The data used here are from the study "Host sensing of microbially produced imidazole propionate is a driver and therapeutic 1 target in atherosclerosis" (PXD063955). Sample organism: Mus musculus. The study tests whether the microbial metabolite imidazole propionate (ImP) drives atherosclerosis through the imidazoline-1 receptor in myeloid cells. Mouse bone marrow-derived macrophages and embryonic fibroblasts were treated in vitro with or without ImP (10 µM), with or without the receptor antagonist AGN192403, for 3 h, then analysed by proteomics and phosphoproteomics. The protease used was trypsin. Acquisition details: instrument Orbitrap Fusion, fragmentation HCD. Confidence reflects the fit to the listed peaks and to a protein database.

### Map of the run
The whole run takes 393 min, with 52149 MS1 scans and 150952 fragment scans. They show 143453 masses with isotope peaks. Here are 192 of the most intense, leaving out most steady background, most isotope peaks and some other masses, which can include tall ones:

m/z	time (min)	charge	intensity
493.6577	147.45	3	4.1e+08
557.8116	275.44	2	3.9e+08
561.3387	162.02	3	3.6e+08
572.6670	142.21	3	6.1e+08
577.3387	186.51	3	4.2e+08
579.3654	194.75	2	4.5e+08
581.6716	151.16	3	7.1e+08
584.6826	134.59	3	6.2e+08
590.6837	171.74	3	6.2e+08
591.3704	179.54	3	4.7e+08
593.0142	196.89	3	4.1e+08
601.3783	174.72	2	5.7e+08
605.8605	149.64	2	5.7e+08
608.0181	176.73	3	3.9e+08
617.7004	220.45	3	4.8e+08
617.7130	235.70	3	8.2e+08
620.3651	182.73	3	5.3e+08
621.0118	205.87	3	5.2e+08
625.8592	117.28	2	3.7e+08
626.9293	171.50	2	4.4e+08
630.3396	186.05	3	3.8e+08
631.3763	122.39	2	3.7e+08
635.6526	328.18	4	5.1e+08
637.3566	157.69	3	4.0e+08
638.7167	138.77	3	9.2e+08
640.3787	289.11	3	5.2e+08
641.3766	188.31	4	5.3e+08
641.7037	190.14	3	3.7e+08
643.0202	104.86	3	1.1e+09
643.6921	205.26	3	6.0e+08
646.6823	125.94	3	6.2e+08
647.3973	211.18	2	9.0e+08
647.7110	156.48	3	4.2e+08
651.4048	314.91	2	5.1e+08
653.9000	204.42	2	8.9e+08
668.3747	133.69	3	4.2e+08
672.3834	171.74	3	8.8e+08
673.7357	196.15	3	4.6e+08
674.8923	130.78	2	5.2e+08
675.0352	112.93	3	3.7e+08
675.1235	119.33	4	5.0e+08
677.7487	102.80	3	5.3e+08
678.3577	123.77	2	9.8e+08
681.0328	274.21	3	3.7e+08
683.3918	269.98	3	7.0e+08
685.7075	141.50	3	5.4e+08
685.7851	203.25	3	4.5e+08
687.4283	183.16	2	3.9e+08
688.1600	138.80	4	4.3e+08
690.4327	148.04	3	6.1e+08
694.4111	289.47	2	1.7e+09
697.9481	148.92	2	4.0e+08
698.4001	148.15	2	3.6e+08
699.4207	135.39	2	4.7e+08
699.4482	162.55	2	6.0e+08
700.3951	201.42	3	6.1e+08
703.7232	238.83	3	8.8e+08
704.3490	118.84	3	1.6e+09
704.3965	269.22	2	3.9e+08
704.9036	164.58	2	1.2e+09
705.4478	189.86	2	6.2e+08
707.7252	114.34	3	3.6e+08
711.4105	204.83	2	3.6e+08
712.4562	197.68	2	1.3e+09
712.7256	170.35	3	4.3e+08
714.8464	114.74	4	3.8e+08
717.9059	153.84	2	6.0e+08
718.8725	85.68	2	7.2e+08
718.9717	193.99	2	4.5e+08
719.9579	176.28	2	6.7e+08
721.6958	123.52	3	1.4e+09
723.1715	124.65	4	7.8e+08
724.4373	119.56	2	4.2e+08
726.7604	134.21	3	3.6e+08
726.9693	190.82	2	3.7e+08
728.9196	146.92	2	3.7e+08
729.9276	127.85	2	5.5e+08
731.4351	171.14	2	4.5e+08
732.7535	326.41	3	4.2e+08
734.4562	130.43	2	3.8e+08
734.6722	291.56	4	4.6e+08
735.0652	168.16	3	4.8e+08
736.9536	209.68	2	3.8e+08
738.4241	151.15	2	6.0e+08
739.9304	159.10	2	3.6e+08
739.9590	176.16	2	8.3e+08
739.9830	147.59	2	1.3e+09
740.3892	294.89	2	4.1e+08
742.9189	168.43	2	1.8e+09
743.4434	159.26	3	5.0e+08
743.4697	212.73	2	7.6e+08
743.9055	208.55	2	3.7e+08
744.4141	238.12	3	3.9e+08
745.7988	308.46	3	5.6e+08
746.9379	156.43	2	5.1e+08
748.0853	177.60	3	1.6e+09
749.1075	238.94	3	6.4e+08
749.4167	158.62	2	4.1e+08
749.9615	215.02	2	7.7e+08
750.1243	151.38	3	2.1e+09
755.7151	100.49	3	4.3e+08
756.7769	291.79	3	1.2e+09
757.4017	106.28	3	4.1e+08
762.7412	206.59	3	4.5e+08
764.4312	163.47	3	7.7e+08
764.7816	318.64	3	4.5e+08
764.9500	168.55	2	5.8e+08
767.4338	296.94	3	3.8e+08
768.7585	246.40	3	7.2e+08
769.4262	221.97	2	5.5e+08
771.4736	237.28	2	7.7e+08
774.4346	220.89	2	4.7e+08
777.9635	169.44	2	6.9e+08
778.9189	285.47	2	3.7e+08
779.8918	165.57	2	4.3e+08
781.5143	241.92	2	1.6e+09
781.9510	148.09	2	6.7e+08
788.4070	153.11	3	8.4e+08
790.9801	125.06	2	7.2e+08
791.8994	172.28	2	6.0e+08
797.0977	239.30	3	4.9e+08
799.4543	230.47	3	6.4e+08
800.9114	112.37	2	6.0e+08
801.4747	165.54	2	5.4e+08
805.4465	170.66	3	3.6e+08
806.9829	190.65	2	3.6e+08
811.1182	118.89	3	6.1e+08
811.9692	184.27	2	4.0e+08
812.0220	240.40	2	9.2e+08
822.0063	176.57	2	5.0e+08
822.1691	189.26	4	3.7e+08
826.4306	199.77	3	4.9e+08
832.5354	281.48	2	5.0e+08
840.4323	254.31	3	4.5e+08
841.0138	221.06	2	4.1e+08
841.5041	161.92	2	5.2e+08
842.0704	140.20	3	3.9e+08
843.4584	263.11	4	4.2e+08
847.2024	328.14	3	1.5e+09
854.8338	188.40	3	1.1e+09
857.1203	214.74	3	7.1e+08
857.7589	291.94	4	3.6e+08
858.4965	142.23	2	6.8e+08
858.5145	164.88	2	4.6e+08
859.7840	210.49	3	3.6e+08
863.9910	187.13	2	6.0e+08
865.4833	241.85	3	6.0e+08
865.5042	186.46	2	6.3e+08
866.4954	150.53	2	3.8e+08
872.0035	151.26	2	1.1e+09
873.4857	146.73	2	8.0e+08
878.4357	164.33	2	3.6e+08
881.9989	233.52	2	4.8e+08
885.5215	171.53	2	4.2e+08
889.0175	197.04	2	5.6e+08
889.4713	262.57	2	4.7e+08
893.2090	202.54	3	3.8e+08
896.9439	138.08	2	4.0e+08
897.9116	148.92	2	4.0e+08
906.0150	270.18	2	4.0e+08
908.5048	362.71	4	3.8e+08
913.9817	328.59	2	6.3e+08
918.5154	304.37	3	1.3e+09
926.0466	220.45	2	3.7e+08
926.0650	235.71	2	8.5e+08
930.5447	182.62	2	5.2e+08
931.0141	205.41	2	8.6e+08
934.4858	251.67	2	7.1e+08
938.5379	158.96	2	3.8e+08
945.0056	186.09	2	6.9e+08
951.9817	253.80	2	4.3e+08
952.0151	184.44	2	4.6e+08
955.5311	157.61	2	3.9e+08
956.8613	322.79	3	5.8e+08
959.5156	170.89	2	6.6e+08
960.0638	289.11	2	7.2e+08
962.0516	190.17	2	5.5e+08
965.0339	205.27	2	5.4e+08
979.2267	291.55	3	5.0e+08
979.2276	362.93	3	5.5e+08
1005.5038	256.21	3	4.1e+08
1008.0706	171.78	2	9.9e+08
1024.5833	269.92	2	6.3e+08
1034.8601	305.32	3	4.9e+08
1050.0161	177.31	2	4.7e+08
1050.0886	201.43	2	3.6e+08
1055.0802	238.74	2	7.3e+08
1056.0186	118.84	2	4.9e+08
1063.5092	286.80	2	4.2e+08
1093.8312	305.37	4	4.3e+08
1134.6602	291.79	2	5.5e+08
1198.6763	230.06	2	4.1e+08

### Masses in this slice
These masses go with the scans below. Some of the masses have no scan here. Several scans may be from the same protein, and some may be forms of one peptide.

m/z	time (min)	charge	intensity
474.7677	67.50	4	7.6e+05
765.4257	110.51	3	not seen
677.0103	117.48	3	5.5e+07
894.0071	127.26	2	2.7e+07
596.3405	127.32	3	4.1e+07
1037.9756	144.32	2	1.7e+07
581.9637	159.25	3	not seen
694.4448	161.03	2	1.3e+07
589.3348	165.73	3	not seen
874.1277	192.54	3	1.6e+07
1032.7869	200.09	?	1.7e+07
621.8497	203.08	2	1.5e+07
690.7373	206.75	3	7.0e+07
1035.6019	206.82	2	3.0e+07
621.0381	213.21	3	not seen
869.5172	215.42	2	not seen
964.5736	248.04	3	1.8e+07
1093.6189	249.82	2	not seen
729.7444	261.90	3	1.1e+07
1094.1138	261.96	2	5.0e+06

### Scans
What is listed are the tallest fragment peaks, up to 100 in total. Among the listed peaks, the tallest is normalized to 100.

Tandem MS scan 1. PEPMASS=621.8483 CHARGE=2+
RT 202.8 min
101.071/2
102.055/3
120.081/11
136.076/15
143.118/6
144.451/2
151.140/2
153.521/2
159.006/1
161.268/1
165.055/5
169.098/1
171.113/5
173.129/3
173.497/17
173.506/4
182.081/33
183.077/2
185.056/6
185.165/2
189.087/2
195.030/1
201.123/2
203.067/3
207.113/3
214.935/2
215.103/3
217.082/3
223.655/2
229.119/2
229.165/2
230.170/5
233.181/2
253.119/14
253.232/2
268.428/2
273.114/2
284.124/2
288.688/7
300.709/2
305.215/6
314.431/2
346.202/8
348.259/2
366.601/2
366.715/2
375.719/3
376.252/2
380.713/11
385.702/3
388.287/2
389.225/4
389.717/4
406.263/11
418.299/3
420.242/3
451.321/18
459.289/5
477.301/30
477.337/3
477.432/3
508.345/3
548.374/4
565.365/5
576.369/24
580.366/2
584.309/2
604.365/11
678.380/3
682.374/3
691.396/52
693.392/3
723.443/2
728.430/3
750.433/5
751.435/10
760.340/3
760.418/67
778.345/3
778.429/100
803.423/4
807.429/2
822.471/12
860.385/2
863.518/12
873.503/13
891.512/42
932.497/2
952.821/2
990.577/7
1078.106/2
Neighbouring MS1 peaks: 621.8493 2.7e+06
Peptide candidates:
- [+304.2071]-TAVDSLVAY: 99%
Source protein: Cytoskeleton-associated protein 4 (Ckap4, Q8BMK4)
Annotated peaks:
b5 778.429
b5-H2O 760.418
b4 691.396
b6 891.512
y1 182.081
b2 477.301
b3 576.369
imm Y 136.076
y2 253.119
b6-H2O 873.503
a6 863.518
b1 406.263
b7 990.577
int DS-H2O 185.056
int AV-CO 143.118
tag ion 305.215
a5 750.433
int AV 171.113
b2-H2O 459.289
a3 548.374
int VD 215.103
int SL-CO 173.129
int DS 203.067
int SL 201.123

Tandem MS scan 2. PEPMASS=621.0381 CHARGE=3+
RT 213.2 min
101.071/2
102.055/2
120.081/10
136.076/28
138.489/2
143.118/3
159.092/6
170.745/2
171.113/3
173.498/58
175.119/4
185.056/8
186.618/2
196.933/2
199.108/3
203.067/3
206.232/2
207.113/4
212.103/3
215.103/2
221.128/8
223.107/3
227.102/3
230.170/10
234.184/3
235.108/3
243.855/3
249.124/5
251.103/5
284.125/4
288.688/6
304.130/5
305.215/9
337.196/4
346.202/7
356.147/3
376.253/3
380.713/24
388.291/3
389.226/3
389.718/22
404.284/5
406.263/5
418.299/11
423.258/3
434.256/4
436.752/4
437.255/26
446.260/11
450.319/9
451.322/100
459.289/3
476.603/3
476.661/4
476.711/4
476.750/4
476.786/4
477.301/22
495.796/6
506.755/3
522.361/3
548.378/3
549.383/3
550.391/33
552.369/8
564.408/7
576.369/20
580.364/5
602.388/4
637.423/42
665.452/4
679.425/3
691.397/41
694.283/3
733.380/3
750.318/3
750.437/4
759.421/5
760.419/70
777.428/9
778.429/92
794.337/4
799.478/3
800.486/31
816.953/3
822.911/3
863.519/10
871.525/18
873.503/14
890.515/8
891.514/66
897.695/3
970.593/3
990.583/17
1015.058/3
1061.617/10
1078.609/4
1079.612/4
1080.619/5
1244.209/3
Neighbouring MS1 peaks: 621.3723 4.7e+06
Compared with scan 1, the neutral mass is about 618.41 Da heavier. Recurring here: that scan's b1, b2, b3, b4, b5, b6 and b7. Shifted by that mass: that scan's y1 to 800.486 (y4 here), y2 to 871.525 (y5 here).
Peptide candidates:
- [+304.2071]-TAVDSLVAYSVK[+304.2071]: 99%
Source protein: Cytoskeleton-associated protein 4 (Ckap4, Q8BMK4)
Annotated peaks:
y1 451.322
b5 778.429
b5-H2O 760.419
b6 891.514
y3 637.423
b4 691.397
y2 550.391
y4 800.486
imm Y 136.076
b2 477.301
b3 576.369
y5 871.525
b7 990.583
b6-H2O 873.503
b8 1061.617
a6 863.519
tag ion 305.215
int DS-H2O 185.056
int YS 251.103
b1 406.263
int AY-CO 207.113
a5 750.437
y6 970.593
int AY 235.108
int YS-CO 223.107
int AV 171.113
a3 548.378
int AV-CO 143.118
int DS 203.067
b2-H2O 459.289
int VD 215.103

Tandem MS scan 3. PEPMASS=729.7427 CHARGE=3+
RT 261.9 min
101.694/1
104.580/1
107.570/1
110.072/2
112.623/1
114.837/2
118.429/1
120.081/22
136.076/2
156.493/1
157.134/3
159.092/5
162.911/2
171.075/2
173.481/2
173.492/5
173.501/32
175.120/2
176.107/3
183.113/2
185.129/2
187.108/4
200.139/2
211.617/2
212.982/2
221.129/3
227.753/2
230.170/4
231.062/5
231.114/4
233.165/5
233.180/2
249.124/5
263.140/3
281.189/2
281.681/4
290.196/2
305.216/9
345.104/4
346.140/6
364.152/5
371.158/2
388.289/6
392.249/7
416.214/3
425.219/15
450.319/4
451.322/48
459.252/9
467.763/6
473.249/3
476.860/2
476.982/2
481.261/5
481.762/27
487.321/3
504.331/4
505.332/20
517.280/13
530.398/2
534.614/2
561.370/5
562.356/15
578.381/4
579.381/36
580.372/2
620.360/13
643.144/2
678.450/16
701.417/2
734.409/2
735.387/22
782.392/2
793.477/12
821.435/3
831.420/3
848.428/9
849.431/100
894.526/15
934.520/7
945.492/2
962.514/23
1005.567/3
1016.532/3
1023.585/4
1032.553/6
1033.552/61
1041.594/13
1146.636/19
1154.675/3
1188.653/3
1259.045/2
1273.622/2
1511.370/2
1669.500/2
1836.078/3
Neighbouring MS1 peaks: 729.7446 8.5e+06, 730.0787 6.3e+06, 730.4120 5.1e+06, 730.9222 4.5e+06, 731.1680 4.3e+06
Peptide candidates:
- [+304.2071]-SIN[+0.9840]DNIAIFTDVQK[+304.2071]: 99%
Source protein: Cytoskeleton-associated protein 4 (Ckap4, Q8BMK4)
Annotated peaks:
b5 849.431
b7 1033.552
y1 451.322
y2 579.381
b6 962.514
b4 735.387
imm F 120.081
b2 505.332
b8 1146.636
y3 678.450
y2-NH3 562.356
y5 894.526
b3 620.360
y6 1041.594
y4 793.477
tag ion 305.216
b1 392.249
a6 934.520
int FTD-H2O 346.140
y2-H2O 561.370
int N[+0.9840]D 231.062
int FTD 364.152
int FT 249.124
int FT-H2O 231.114
int N[+0.9840]DN 345.104
y6-H2O 1023.585
y2-NH3^2 281.681
int IA-CO 157.134
int FT-CO 221.129
b2-H2O 487.321
b7-NH3 1016.532
a5 821.435
b5-H2O 831.420
y7 1154.675
int IA 185.129
b6-NH3 945.492
y2^2 290.196

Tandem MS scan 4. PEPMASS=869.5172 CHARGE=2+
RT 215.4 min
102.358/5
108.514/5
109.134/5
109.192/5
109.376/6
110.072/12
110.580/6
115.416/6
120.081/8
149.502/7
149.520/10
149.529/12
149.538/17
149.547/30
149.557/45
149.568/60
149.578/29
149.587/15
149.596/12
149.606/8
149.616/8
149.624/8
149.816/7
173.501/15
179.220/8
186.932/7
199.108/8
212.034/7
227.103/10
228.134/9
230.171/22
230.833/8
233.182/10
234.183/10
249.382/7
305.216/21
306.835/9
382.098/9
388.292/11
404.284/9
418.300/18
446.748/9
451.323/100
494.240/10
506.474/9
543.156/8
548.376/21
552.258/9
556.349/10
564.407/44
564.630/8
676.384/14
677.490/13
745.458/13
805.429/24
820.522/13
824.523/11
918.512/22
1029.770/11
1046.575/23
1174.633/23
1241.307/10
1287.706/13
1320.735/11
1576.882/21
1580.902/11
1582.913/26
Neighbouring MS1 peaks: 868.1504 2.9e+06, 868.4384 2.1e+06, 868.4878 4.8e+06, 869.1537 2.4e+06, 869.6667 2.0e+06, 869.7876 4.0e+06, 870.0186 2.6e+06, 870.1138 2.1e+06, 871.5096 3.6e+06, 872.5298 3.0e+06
Peptide candidates:
- [+304.2071]-LEEELQQLK[+304.2071]: 99%
Source protein: Cytoskeleton-associated protein 4 (Ckap4, Q8BMK4)
Annotated peaks:
y1 451.323
y2 564.407
b4 805.429
b6 1046.575
b7 1174.633
b5 918.512
tag ion 305.216
b1 418.300
b3 676.384
y4 820.522
b8 1287.706
y8 1320.735

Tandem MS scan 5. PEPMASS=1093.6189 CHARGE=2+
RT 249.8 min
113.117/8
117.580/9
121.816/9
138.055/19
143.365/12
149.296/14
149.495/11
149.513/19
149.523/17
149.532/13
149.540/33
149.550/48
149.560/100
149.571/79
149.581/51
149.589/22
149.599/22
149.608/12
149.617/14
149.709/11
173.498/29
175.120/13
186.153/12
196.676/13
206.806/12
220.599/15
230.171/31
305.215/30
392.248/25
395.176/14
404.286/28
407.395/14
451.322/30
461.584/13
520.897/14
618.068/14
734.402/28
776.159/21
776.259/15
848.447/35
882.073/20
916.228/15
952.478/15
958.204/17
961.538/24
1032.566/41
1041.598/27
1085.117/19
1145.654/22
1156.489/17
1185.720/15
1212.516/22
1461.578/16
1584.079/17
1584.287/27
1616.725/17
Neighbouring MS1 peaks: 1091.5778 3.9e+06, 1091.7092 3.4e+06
Compared with scan 3, the neutral mass is about 0.98 Da lighter. The peaks in common include that scan's b1, y1 and y6. Shifted by that mass: scan 3's b4 to 734.402, b5 to 848.447, b6 to 961.538, b7 to 1032.566, b8 to 1145.654.
Peptide candidates:
- [+304.2071]-SINDNIAIFTDVQK[+304.2071]: 99%
Source protein: Cytoskeleton-associated protein 4 (Ckap4, Q8BMK4)
Annotated peaks:
b7 1032.566
b5 848.447
y1 451.322
tag ion 305.215
b4 734.402
y6 1041.598
b1 392.248
b6 961.538
b8 1145.654
precursor-NH3^2 1085.117

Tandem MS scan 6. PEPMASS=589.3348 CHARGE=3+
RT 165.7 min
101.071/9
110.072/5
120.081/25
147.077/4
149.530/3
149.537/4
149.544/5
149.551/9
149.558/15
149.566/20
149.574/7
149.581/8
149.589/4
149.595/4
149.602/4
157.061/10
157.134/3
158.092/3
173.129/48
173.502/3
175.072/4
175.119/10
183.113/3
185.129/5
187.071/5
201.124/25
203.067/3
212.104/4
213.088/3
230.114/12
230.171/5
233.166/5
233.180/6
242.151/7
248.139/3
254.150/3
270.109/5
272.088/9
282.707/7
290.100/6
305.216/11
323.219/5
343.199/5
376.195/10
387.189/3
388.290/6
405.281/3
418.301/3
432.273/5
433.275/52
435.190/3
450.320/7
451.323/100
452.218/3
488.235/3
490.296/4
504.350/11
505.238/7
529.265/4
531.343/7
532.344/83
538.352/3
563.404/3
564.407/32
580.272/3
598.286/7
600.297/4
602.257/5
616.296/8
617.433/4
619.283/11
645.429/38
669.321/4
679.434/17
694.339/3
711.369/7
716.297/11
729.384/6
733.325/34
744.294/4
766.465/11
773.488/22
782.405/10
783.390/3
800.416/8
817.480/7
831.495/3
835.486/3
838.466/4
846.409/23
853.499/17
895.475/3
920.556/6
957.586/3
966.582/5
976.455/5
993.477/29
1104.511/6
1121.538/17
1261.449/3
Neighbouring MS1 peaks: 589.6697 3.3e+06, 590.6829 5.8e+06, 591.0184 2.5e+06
Peptide candidates:
- SLGETQLALSSDLK[+304.2071]: 99%
Source protein: Cytoskeleton-associated protein 4 (Ckap4, Q8BMK4)
Annotated peaks:
y1 451.323
a2 173.129
y2 564.407
b2 201.124
y5 853.499
y3 679.434
tag ion 305.216
y4 766.465
b8-H2O 782.405
int SSD-H2O 272.088
imm Q 101.071
b8 800.416
b6 616.296
b6-H2O 598.286
b7-H2O 711.369
y2^2 282.707
int SSD 290.100
b7 729.384
y6 966.582
int TQL 343.199
b4 387.189
y5-H2O 835.486
b5 488.235
b8-NH3 783.390
b2-H2O 183.113

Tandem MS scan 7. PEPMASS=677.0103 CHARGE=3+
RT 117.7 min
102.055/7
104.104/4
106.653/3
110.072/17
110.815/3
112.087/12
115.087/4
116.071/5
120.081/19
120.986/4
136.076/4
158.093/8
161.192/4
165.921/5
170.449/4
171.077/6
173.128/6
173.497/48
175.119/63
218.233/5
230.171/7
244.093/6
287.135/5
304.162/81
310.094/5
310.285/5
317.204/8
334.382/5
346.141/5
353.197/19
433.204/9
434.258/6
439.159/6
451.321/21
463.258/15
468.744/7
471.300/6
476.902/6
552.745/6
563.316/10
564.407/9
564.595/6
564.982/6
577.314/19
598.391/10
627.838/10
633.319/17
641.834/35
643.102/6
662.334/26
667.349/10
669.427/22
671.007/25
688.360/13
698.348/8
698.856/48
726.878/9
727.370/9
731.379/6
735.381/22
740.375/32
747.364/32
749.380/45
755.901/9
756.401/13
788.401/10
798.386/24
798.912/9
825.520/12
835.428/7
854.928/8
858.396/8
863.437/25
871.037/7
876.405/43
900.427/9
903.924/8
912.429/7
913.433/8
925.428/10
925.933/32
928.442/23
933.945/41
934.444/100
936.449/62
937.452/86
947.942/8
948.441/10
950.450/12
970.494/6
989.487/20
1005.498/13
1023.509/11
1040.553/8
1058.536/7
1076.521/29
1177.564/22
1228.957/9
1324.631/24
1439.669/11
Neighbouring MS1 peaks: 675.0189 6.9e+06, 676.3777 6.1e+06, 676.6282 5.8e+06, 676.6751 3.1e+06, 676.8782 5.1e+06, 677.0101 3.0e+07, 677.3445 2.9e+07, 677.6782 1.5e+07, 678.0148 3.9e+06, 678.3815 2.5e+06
Peptide candidates:
- [+304.2071]-ERDFTSLENTVEER: 99%
Source protein: Cytoskeleton-associated protein 4 (Ckap4, Q8BMK4)
Annotated peaks:
y2 304.162
y1 175.119
b9^2 698.856
b10^2 749.380
y7 876.405
b8^2 641.834
b10-H2O^2 740.375
y6 747.364
y9 1076.521
b12^2 863.437
precursor-H2O^3 671.007
y11 1324.631
y13^2 798.386
y10 1177.564
y8 989.487
imm F 120.081
b3^2 353.197
b7^2 577.314
y5 633.319
b3-NH3 688.360
imm R-NH3 112.087
y12 1439.669
b6-NH3 1023.509
b11^2 798.912
y3 433.204
y1-NH3 158.093
y7-H2O 858.396
b12-NH3^2 854.928
b4-NH3 835.428
b5-NH3^2 468.744
imm E 102.055
b1 434.258
int EN 244.093
y2-NH3 287.135

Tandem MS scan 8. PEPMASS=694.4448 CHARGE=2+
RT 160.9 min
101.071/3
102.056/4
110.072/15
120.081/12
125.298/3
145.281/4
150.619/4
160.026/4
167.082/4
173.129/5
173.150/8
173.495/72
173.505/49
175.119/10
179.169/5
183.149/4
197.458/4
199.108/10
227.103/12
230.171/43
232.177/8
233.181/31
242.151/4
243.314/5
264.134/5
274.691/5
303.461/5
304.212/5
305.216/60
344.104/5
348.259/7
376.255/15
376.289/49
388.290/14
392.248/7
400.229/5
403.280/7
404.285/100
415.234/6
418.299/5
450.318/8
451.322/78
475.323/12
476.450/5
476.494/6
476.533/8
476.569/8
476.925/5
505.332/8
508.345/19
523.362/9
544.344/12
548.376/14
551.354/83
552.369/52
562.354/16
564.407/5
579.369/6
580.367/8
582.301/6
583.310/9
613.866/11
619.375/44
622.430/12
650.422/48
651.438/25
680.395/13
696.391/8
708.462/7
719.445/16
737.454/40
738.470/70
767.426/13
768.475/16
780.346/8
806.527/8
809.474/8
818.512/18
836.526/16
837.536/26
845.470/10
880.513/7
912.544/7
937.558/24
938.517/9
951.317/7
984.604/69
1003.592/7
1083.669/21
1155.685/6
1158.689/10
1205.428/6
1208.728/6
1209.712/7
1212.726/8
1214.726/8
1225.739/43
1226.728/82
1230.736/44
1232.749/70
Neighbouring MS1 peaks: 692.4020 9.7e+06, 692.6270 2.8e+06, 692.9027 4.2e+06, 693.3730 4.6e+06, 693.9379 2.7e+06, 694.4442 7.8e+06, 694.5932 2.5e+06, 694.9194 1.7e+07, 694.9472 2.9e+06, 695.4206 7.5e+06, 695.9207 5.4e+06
Peptide candidates:
- [+304.2071]-VFVSVTK[+304.2071]: 99%
Source protein: Ceramide synthase 5 (Cers5, Q9D6K9)
Annotated peaks:
b1 404.285
b2 551.354
y1 451.322
y4 738.470
y6 984.604
tag ion 305.216
y2 552.369
a1 376.289
b3 650.422
b4 737.454
y5 837.536
y3 651.438
b5-H2O 818.512
b4-H2O 719.445
b5 836.526
imm F 120.081
a3 622.430
a2 523.362
Probably mixed in: [+304.2071]-VFESIGK[+304.2071] [z=2] - y2 508.345, b3 680.395, y4 708.462, b4 767.426, b5 880.513

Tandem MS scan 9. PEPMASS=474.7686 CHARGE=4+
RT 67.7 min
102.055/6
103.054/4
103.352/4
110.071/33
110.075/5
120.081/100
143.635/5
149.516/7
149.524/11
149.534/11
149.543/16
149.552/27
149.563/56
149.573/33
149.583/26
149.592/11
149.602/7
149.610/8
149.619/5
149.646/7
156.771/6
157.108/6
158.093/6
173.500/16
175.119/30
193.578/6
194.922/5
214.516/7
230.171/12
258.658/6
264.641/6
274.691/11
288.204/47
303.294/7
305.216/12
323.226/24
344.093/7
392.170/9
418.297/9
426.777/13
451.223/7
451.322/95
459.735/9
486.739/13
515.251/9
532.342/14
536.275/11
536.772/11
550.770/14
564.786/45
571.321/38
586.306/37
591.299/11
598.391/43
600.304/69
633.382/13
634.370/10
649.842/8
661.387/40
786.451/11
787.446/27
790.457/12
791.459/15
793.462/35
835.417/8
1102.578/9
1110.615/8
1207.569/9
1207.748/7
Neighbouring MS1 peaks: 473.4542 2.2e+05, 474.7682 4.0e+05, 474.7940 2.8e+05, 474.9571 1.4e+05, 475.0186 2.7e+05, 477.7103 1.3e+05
Peptide candidates:
- [+304.2071]-VGAHGSEEGAVFK[+304.2071]: 98%
Source protein: Cytoskeleton-associated protein 4 (Ckap4, Q8BMK4)
Annotated peaks:
imm F 120.081
y1 451.322
b10^2 600.304
b9^2 564.786
y2 598.391
imm H 110.071
b3 532.342
tag ion 305.216
b8^2 536.275
b10-H2O^2 591.299
b11^2 649.842
imm E 102.055

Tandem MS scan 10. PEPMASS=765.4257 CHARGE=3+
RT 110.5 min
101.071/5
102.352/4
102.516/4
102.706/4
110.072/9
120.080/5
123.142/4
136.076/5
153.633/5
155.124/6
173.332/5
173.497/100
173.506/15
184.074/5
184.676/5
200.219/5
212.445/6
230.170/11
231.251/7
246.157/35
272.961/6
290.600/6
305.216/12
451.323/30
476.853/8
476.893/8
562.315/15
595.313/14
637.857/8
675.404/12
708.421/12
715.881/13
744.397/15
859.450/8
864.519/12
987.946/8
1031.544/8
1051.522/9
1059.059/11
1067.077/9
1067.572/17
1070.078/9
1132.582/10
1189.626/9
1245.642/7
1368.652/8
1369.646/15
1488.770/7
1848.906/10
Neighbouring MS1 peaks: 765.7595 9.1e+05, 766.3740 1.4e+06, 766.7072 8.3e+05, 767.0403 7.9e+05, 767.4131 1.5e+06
Peptide candidates:
- [+304.2071]-Q[+0.9840]RDELGQGLQGVEQK[+304.2071]: 45%
- [+304.2071]-QRDELGQ[+0.9840]GLQGVEQK[+304.2071]: 25%
Source protein: Cytoskeleton-associated protein 4 (Ckap4, Q8BMK4), if the peptide is right
Annotated peaks, taking the likeliest candidate:
y1 451.323
b11^2 744.397
b8^2 595.313
b10^2 715.881
tag ion 305.216
y3 708.421
y5 864.519
b7 1132.582
b8 1189.626
imm Q 101.071

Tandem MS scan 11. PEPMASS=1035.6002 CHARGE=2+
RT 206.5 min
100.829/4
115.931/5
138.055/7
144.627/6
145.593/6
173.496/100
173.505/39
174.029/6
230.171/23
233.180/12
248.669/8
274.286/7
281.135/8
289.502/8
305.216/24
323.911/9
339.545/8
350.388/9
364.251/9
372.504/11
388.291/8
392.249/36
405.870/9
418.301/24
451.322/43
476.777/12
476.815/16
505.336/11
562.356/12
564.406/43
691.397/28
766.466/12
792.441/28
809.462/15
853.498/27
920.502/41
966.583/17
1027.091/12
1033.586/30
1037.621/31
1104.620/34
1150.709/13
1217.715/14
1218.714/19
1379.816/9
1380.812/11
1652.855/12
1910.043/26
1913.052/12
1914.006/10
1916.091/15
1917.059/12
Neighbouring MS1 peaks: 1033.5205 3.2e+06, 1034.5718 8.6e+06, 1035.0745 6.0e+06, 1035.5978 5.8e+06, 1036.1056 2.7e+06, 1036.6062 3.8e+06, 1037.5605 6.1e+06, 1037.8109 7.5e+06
Compared with scan 6, this peptide measures about 304.20 Da heavier. The peaks in common include scan 6's y1, y2, y4, y5 and y6. Moved by the same mass: that scan's b2 to 505.336, b4 to 691.397, b5 to 792.441, b6 to 920.502, b7 to 1033.586.
Peptide candidates:
- [+304.2071]-SLGETQLALSSDLK[+304.2071]: 99%
Source protein: Cytoskeleton-associated protein 4 (Ckap4, Q8BMK4)
Annotated peaks:
y1 451.322
y2 564.406
b6 920.502
b1 392.249
b8 1104.620
y7 1037.621
b7 1033.586
b5 792.441
b4 691.397
y5 853.498
tag ion 305.216
b9 isotope 1218.714
y6 966.583
b9 1217.715
y8 1150.709
y4 766.466
b3 562.356
precursor-NH3^2 1027.091
y10 isotope 1380.812
b2 505.336
y10 1379.816
a1 364.251

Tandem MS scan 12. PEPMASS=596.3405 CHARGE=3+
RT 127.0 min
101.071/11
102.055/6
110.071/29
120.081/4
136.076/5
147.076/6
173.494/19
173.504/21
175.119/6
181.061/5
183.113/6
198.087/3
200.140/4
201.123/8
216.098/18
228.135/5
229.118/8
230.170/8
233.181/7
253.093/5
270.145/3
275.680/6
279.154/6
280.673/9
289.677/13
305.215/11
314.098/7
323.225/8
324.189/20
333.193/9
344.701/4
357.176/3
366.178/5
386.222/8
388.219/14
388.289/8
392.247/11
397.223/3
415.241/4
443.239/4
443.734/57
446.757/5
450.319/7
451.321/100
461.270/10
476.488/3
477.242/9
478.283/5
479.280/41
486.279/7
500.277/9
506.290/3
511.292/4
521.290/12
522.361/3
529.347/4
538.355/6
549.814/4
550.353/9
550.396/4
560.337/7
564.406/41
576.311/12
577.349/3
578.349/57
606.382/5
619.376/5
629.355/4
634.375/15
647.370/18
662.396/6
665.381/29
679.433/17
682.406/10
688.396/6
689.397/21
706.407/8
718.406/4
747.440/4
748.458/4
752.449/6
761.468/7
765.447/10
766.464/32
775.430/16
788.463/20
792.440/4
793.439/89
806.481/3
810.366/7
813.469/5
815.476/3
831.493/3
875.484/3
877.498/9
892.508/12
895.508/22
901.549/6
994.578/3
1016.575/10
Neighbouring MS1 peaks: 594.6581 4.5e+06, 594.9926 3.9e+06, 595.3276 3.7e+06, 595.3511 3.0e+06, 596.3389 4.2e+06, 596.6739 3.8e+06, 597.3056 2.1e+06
Peptide candidates:
- [+304.2071]-SSVSQVESDLK[+304.2071]: 99%
Source protein: Cytoskeleton-associated protein 4 (Ckap4, Q8BMK4)
Annotated peaks:
y1 451.321
b5 793.439
b3 578.349
b2 479.280
y2 564.406
y4 766.464
b4 665.381
y5 895.508
int SQ 216.098
b4-H2O 647.370
y3 679.433
b5-H2O 775.430
b6 892.508
tag ion 305.215
imm Q 101.071
b1 392.247
b2-H2O 461.270
a5 765.447
y5-H2O 877.498
a3 550.353
int VE-CO 201.123
int VE 229.118
b3-H2O 560.337
imm E 102.055
int QV 228.135
y4-H2O 748.458
int QV-CO 200.140
y6 994.578
b6-NH3 875.484
int QVE 357.176
int SQ-H2O 198.087

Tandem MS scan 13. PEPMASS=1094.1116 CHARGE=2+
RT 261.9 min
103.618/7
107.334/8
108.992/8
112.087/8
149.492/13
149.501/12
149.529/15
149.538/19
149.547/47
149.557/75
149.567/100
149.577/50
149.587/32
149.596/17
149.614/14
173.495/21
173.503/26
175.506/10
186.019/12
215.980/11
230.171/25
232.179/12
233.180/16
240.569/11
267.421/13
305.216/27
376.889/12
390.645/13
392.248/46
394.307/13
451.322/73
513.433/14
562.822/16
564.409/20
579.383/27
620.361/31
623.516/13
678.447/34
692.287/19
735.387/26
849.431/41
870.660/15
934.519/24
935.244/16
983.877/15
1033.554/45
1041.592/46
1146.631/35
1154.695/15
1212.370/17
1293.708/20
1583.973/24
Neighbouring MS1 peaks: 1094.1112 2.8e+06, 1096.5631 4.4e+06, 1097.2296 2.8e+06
Same neutral mass as scan 3, at another charge and at about the same time. The peaks in common include that scan's b4, b5, b7, b8, y1, y2, y3 and y6.
Peptide candidates:
- [+304.2071]-SIN[+0.9840]DNIAIFTDVQK[+304.2071]: 95%
Source protein: Cytoskeleton-associated protein 4 (Ckap4, Q8BMK4)
Annotated peaks:
y1 451.322
b1 392.248
y6 1041.592
b7 1033.554
b5 849.431
b8 1146.631
y3 678.447
b3 620.361
tag ion 305.216
y2 579.383
b4 735.387
b9 1293.708

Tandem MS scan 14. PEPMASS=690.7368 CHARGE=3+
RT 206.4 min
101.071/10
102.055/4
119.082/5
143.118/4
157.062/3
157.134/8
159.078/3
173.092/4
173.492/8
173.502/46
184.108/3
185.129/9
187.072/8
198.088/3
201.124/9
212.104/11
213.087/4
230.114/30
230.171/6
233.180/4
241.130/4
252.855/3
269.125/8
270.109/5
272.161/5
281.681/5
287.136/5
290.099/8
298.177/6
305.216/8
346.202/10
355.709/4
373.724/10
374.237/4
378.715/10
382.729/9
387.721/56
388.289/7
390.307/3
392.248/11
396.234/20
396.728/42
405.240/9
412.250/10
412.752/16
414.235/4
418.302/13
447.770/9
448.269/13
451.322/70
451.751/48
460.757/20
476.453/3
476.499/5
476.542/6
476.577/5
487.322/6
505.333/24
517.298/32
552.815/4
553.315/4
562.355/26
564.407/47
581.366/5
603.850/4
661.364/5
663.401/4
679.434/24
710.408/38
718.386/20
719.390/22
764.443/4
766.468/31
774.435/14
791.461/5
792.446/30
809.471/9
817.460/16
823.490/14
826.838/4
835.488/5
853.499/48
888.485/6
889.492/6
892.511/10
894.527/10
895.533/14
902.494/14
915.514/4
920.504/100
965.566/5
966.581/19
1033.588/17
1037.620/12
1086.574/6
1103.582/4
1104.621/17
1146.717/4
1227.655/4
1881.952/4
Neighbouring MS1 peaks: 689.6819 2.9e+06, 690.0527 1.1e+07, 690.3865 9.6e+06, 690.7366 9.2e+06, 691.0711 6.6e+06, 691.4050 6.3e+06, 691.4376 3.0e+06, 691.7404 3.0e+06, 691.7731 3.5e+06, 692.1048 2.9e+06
The same neutral mass as scan 11, in a different charge state and at about the same time. Recurring here: that scan's b7, b8, y1, y2, y4, y5, y6 and y7.
Peptide candidates:
- [+304.2071]-SLGETQLALSSDLK[+304.2071]: 99%
Source protein: Cytoskeleton-associated protein 4 (Ckap4, Q8BMK4)
Annotated peaks:
b6 920.504
y1 451.322
y5 853.499
y2 564.407
y4 766.468
b5 792.446
b3 562.355
y3 679.434
b2 505.333
y6 966.581
b8 1104.621
b7 1033.588
b5-H2O 774.435
b6-H2O 902.494
y7 1037.620
b1 392.248
imm Q 101.071
a6 892.511
tag ion 305.216
int SSD 290.099
b2-H2O 487.322
int ALS 272.161
y5-H2O 835.488
int TQLA 414.235
imm E 102.055
Probably mixed in: [+304.2071]-IYELAAGGTAVGTGLNTR [z=3] - b2 581.366, y6 661.364, b3 710.408, y7 718.386, y8 817.460, b4 823.490, b5 894.527, b6 965.566, y12 1103.582

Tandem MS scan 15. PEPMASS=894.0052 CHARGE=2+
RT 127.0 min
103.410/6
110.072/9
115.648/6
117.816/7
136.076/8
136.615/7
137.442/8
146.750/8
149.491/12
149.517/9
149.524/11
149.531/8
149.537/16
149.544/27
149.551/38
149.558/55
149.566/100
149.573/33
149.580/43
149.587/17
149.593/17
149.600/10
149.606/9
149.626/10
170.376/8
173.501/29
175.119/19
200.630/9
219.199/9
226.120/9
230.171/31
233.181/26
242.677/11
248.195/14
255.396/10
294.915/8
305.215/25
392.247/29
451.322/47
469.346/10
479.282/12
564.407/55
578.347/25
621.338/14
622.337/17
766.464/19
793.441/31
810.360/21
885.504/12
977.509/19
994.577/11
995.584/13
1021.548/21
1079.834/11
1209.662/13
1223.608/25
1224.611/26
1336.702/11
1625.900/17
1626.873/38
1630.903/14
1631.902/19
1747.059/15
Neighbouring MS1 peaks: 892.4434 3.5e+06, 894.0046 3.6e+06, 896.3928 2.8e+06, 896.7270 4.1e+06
The same neutral mass as scan 12, at another charge and at about the same time. The peaks in common include scan 12's b1, b2, b3, b5, y1, y2, y4 and y6.
Peptide candidates:
- [+304.2071]-SSVSQVESDLK[+304.2071]: 99%
Source protein: Cytoskeleton-associated protein 4 (Ckap4, Q8BMK4)
Annotated peaks:
y2 564.407
y1 451.322
b5 793.441
b1 392.247
b9 isotope 1224.611
b3 578.347
tag ion 305.215
b9 1223.608
b7 1021.548
y4 766.464
y6 isotope 995.584
y8 1209.662
precursor-NH3^2 885.504
b2 479.282
y6 994.577
b10 1336.702

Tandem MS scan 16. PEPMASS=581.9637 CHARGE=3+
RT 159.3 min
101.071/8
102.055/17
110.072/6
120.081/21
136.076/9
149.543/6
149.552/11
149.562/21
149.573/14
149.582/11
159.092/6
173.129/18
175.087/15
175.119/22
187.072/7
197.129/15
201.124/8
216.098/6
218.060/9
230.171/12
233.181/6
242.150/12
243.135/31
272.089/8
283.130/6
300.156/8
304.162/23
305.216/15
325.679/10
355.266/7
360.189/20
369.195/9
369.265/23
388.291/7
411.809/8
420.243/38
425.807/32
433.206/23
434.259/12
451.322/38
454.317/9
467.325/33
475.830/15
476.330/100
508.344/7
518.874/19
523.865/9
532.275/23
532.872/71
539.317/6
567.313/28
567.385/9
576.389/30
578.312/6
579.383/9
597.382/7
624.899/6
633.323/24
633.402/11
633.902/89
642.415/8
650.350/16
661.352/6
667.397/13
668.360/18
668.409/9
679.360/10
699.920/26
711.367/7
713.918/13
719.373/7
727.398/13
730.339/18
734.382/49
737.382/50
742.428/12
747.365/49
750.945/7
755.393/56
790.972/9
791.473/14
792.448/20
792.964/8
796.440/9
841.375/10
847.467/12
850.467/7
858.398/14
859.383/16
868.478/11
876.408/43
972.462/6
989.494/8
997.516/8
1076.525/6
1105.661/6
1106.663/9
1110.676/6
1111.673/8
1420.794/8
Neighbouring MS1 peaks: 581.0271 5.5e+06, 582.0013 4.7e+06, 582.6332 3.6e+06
Compared with scan 7, this peptide measures about 285.14 Da lighter. The peaks in common include that scan's y1, y2, y3, y5, y6, y7, y8 and y9.
Peptide candidates:
- [+304.2071]-DFTSLENTVEER: 99%
Source protein: Cytoskeleton-associated protein 4 (Ckap4, Q8BMK4)
Annotated peaks:
b4 755.393
b4-H2O 737.382
y6 747.365
y7 876.408
b1 420.243
b2 567.313
y5 633.323
y2 304.162
y3 433.206
y4 532.275
y1 175.119
imm F 120.081
y6-NH3 730.339
b3 668.360
imm E 102.055
b3-H2O 650.350
y7-NH3 859.383
tag ion 305.216
y7-H2O 858.398
a4 727.398
b5 868.478
y8 989.494
b6 997.516
b5-H2O 850.467
y9 1076.525
y8-NH3 972.462
a2 539.317

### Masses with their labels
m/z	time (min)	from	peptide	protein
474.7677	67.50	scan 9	[+304.2071]-VGAHGSEEGAVFK[+304.2071]	Ckap4
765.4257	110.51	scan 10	[+304.2071]-Q[+0.9840]RDELGQGLQGVEQK[+304.2071] (only a guess)	Ckap4, if the peptide is right
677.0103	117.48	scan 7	[+304.2071]-ERDFTSLENTVEER	Ckap4
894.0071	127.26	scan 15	[+304.2071]-SSVSQVESDLK[+304.2071]	Ckap4
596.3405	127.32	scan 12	[+304.2071]-SSVSQVESDLK[+304.2071]	Ckap4
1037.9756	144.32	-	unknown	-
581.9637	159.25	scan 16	[+304.2071]-DFTSLENTVEER	Ckap4
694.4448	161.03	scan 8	[+304.2071]-VFVSVTK[+304.2071]	Cers5
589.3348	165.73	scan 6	SLGETQLALSSDLK[+304.2071]	Ckap4
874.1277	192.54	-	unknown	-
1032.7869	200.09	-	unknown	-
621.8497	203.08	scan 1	[+304.2071]-TAVDSLVAY	Ckap4
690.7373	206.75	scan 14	[+304.2071]-SLGETQLALSSDLK[+304.2071]	Ckap4
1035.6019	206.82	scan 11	[+304.2071]-SLGETQLALSSDLK[+304.2071]	Ckap4
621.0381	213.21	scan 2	[+304.2071]-TAVDSLVAYSVK[+304.2071]	Ckap4
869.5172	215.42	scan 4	[+304.2071]-LEEELQQLK[+304.2071]	Ckap4
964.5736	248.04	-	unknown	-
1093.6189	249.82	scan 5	[+304.2071]-SINDNIAIFTDVQK[+304.2071]	Ckap4
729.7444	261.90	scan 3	[+304.2071]-SIN[+0.9840]DNIAIFTDVQK[+304.2071]	Ckap4
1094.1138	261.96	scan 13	[+304.2071]-SIN[+0.9840]DNIAIFTDVQK[+304.2071]	Ckap4

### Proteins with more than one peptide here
- Scans 1, 2, 3, 4, 5, 6, 7, 9, 11, 12, 13, 14, 15 and 16: 9 peptides of Cytoskeleton-associated protein 4 (Ckap4, Q8BMK4). These scans cover residues 206-219, 226-239, 353-374, 450-463, 514-524 and 528-539 of its 575 residues. Scan 10 may belong here too.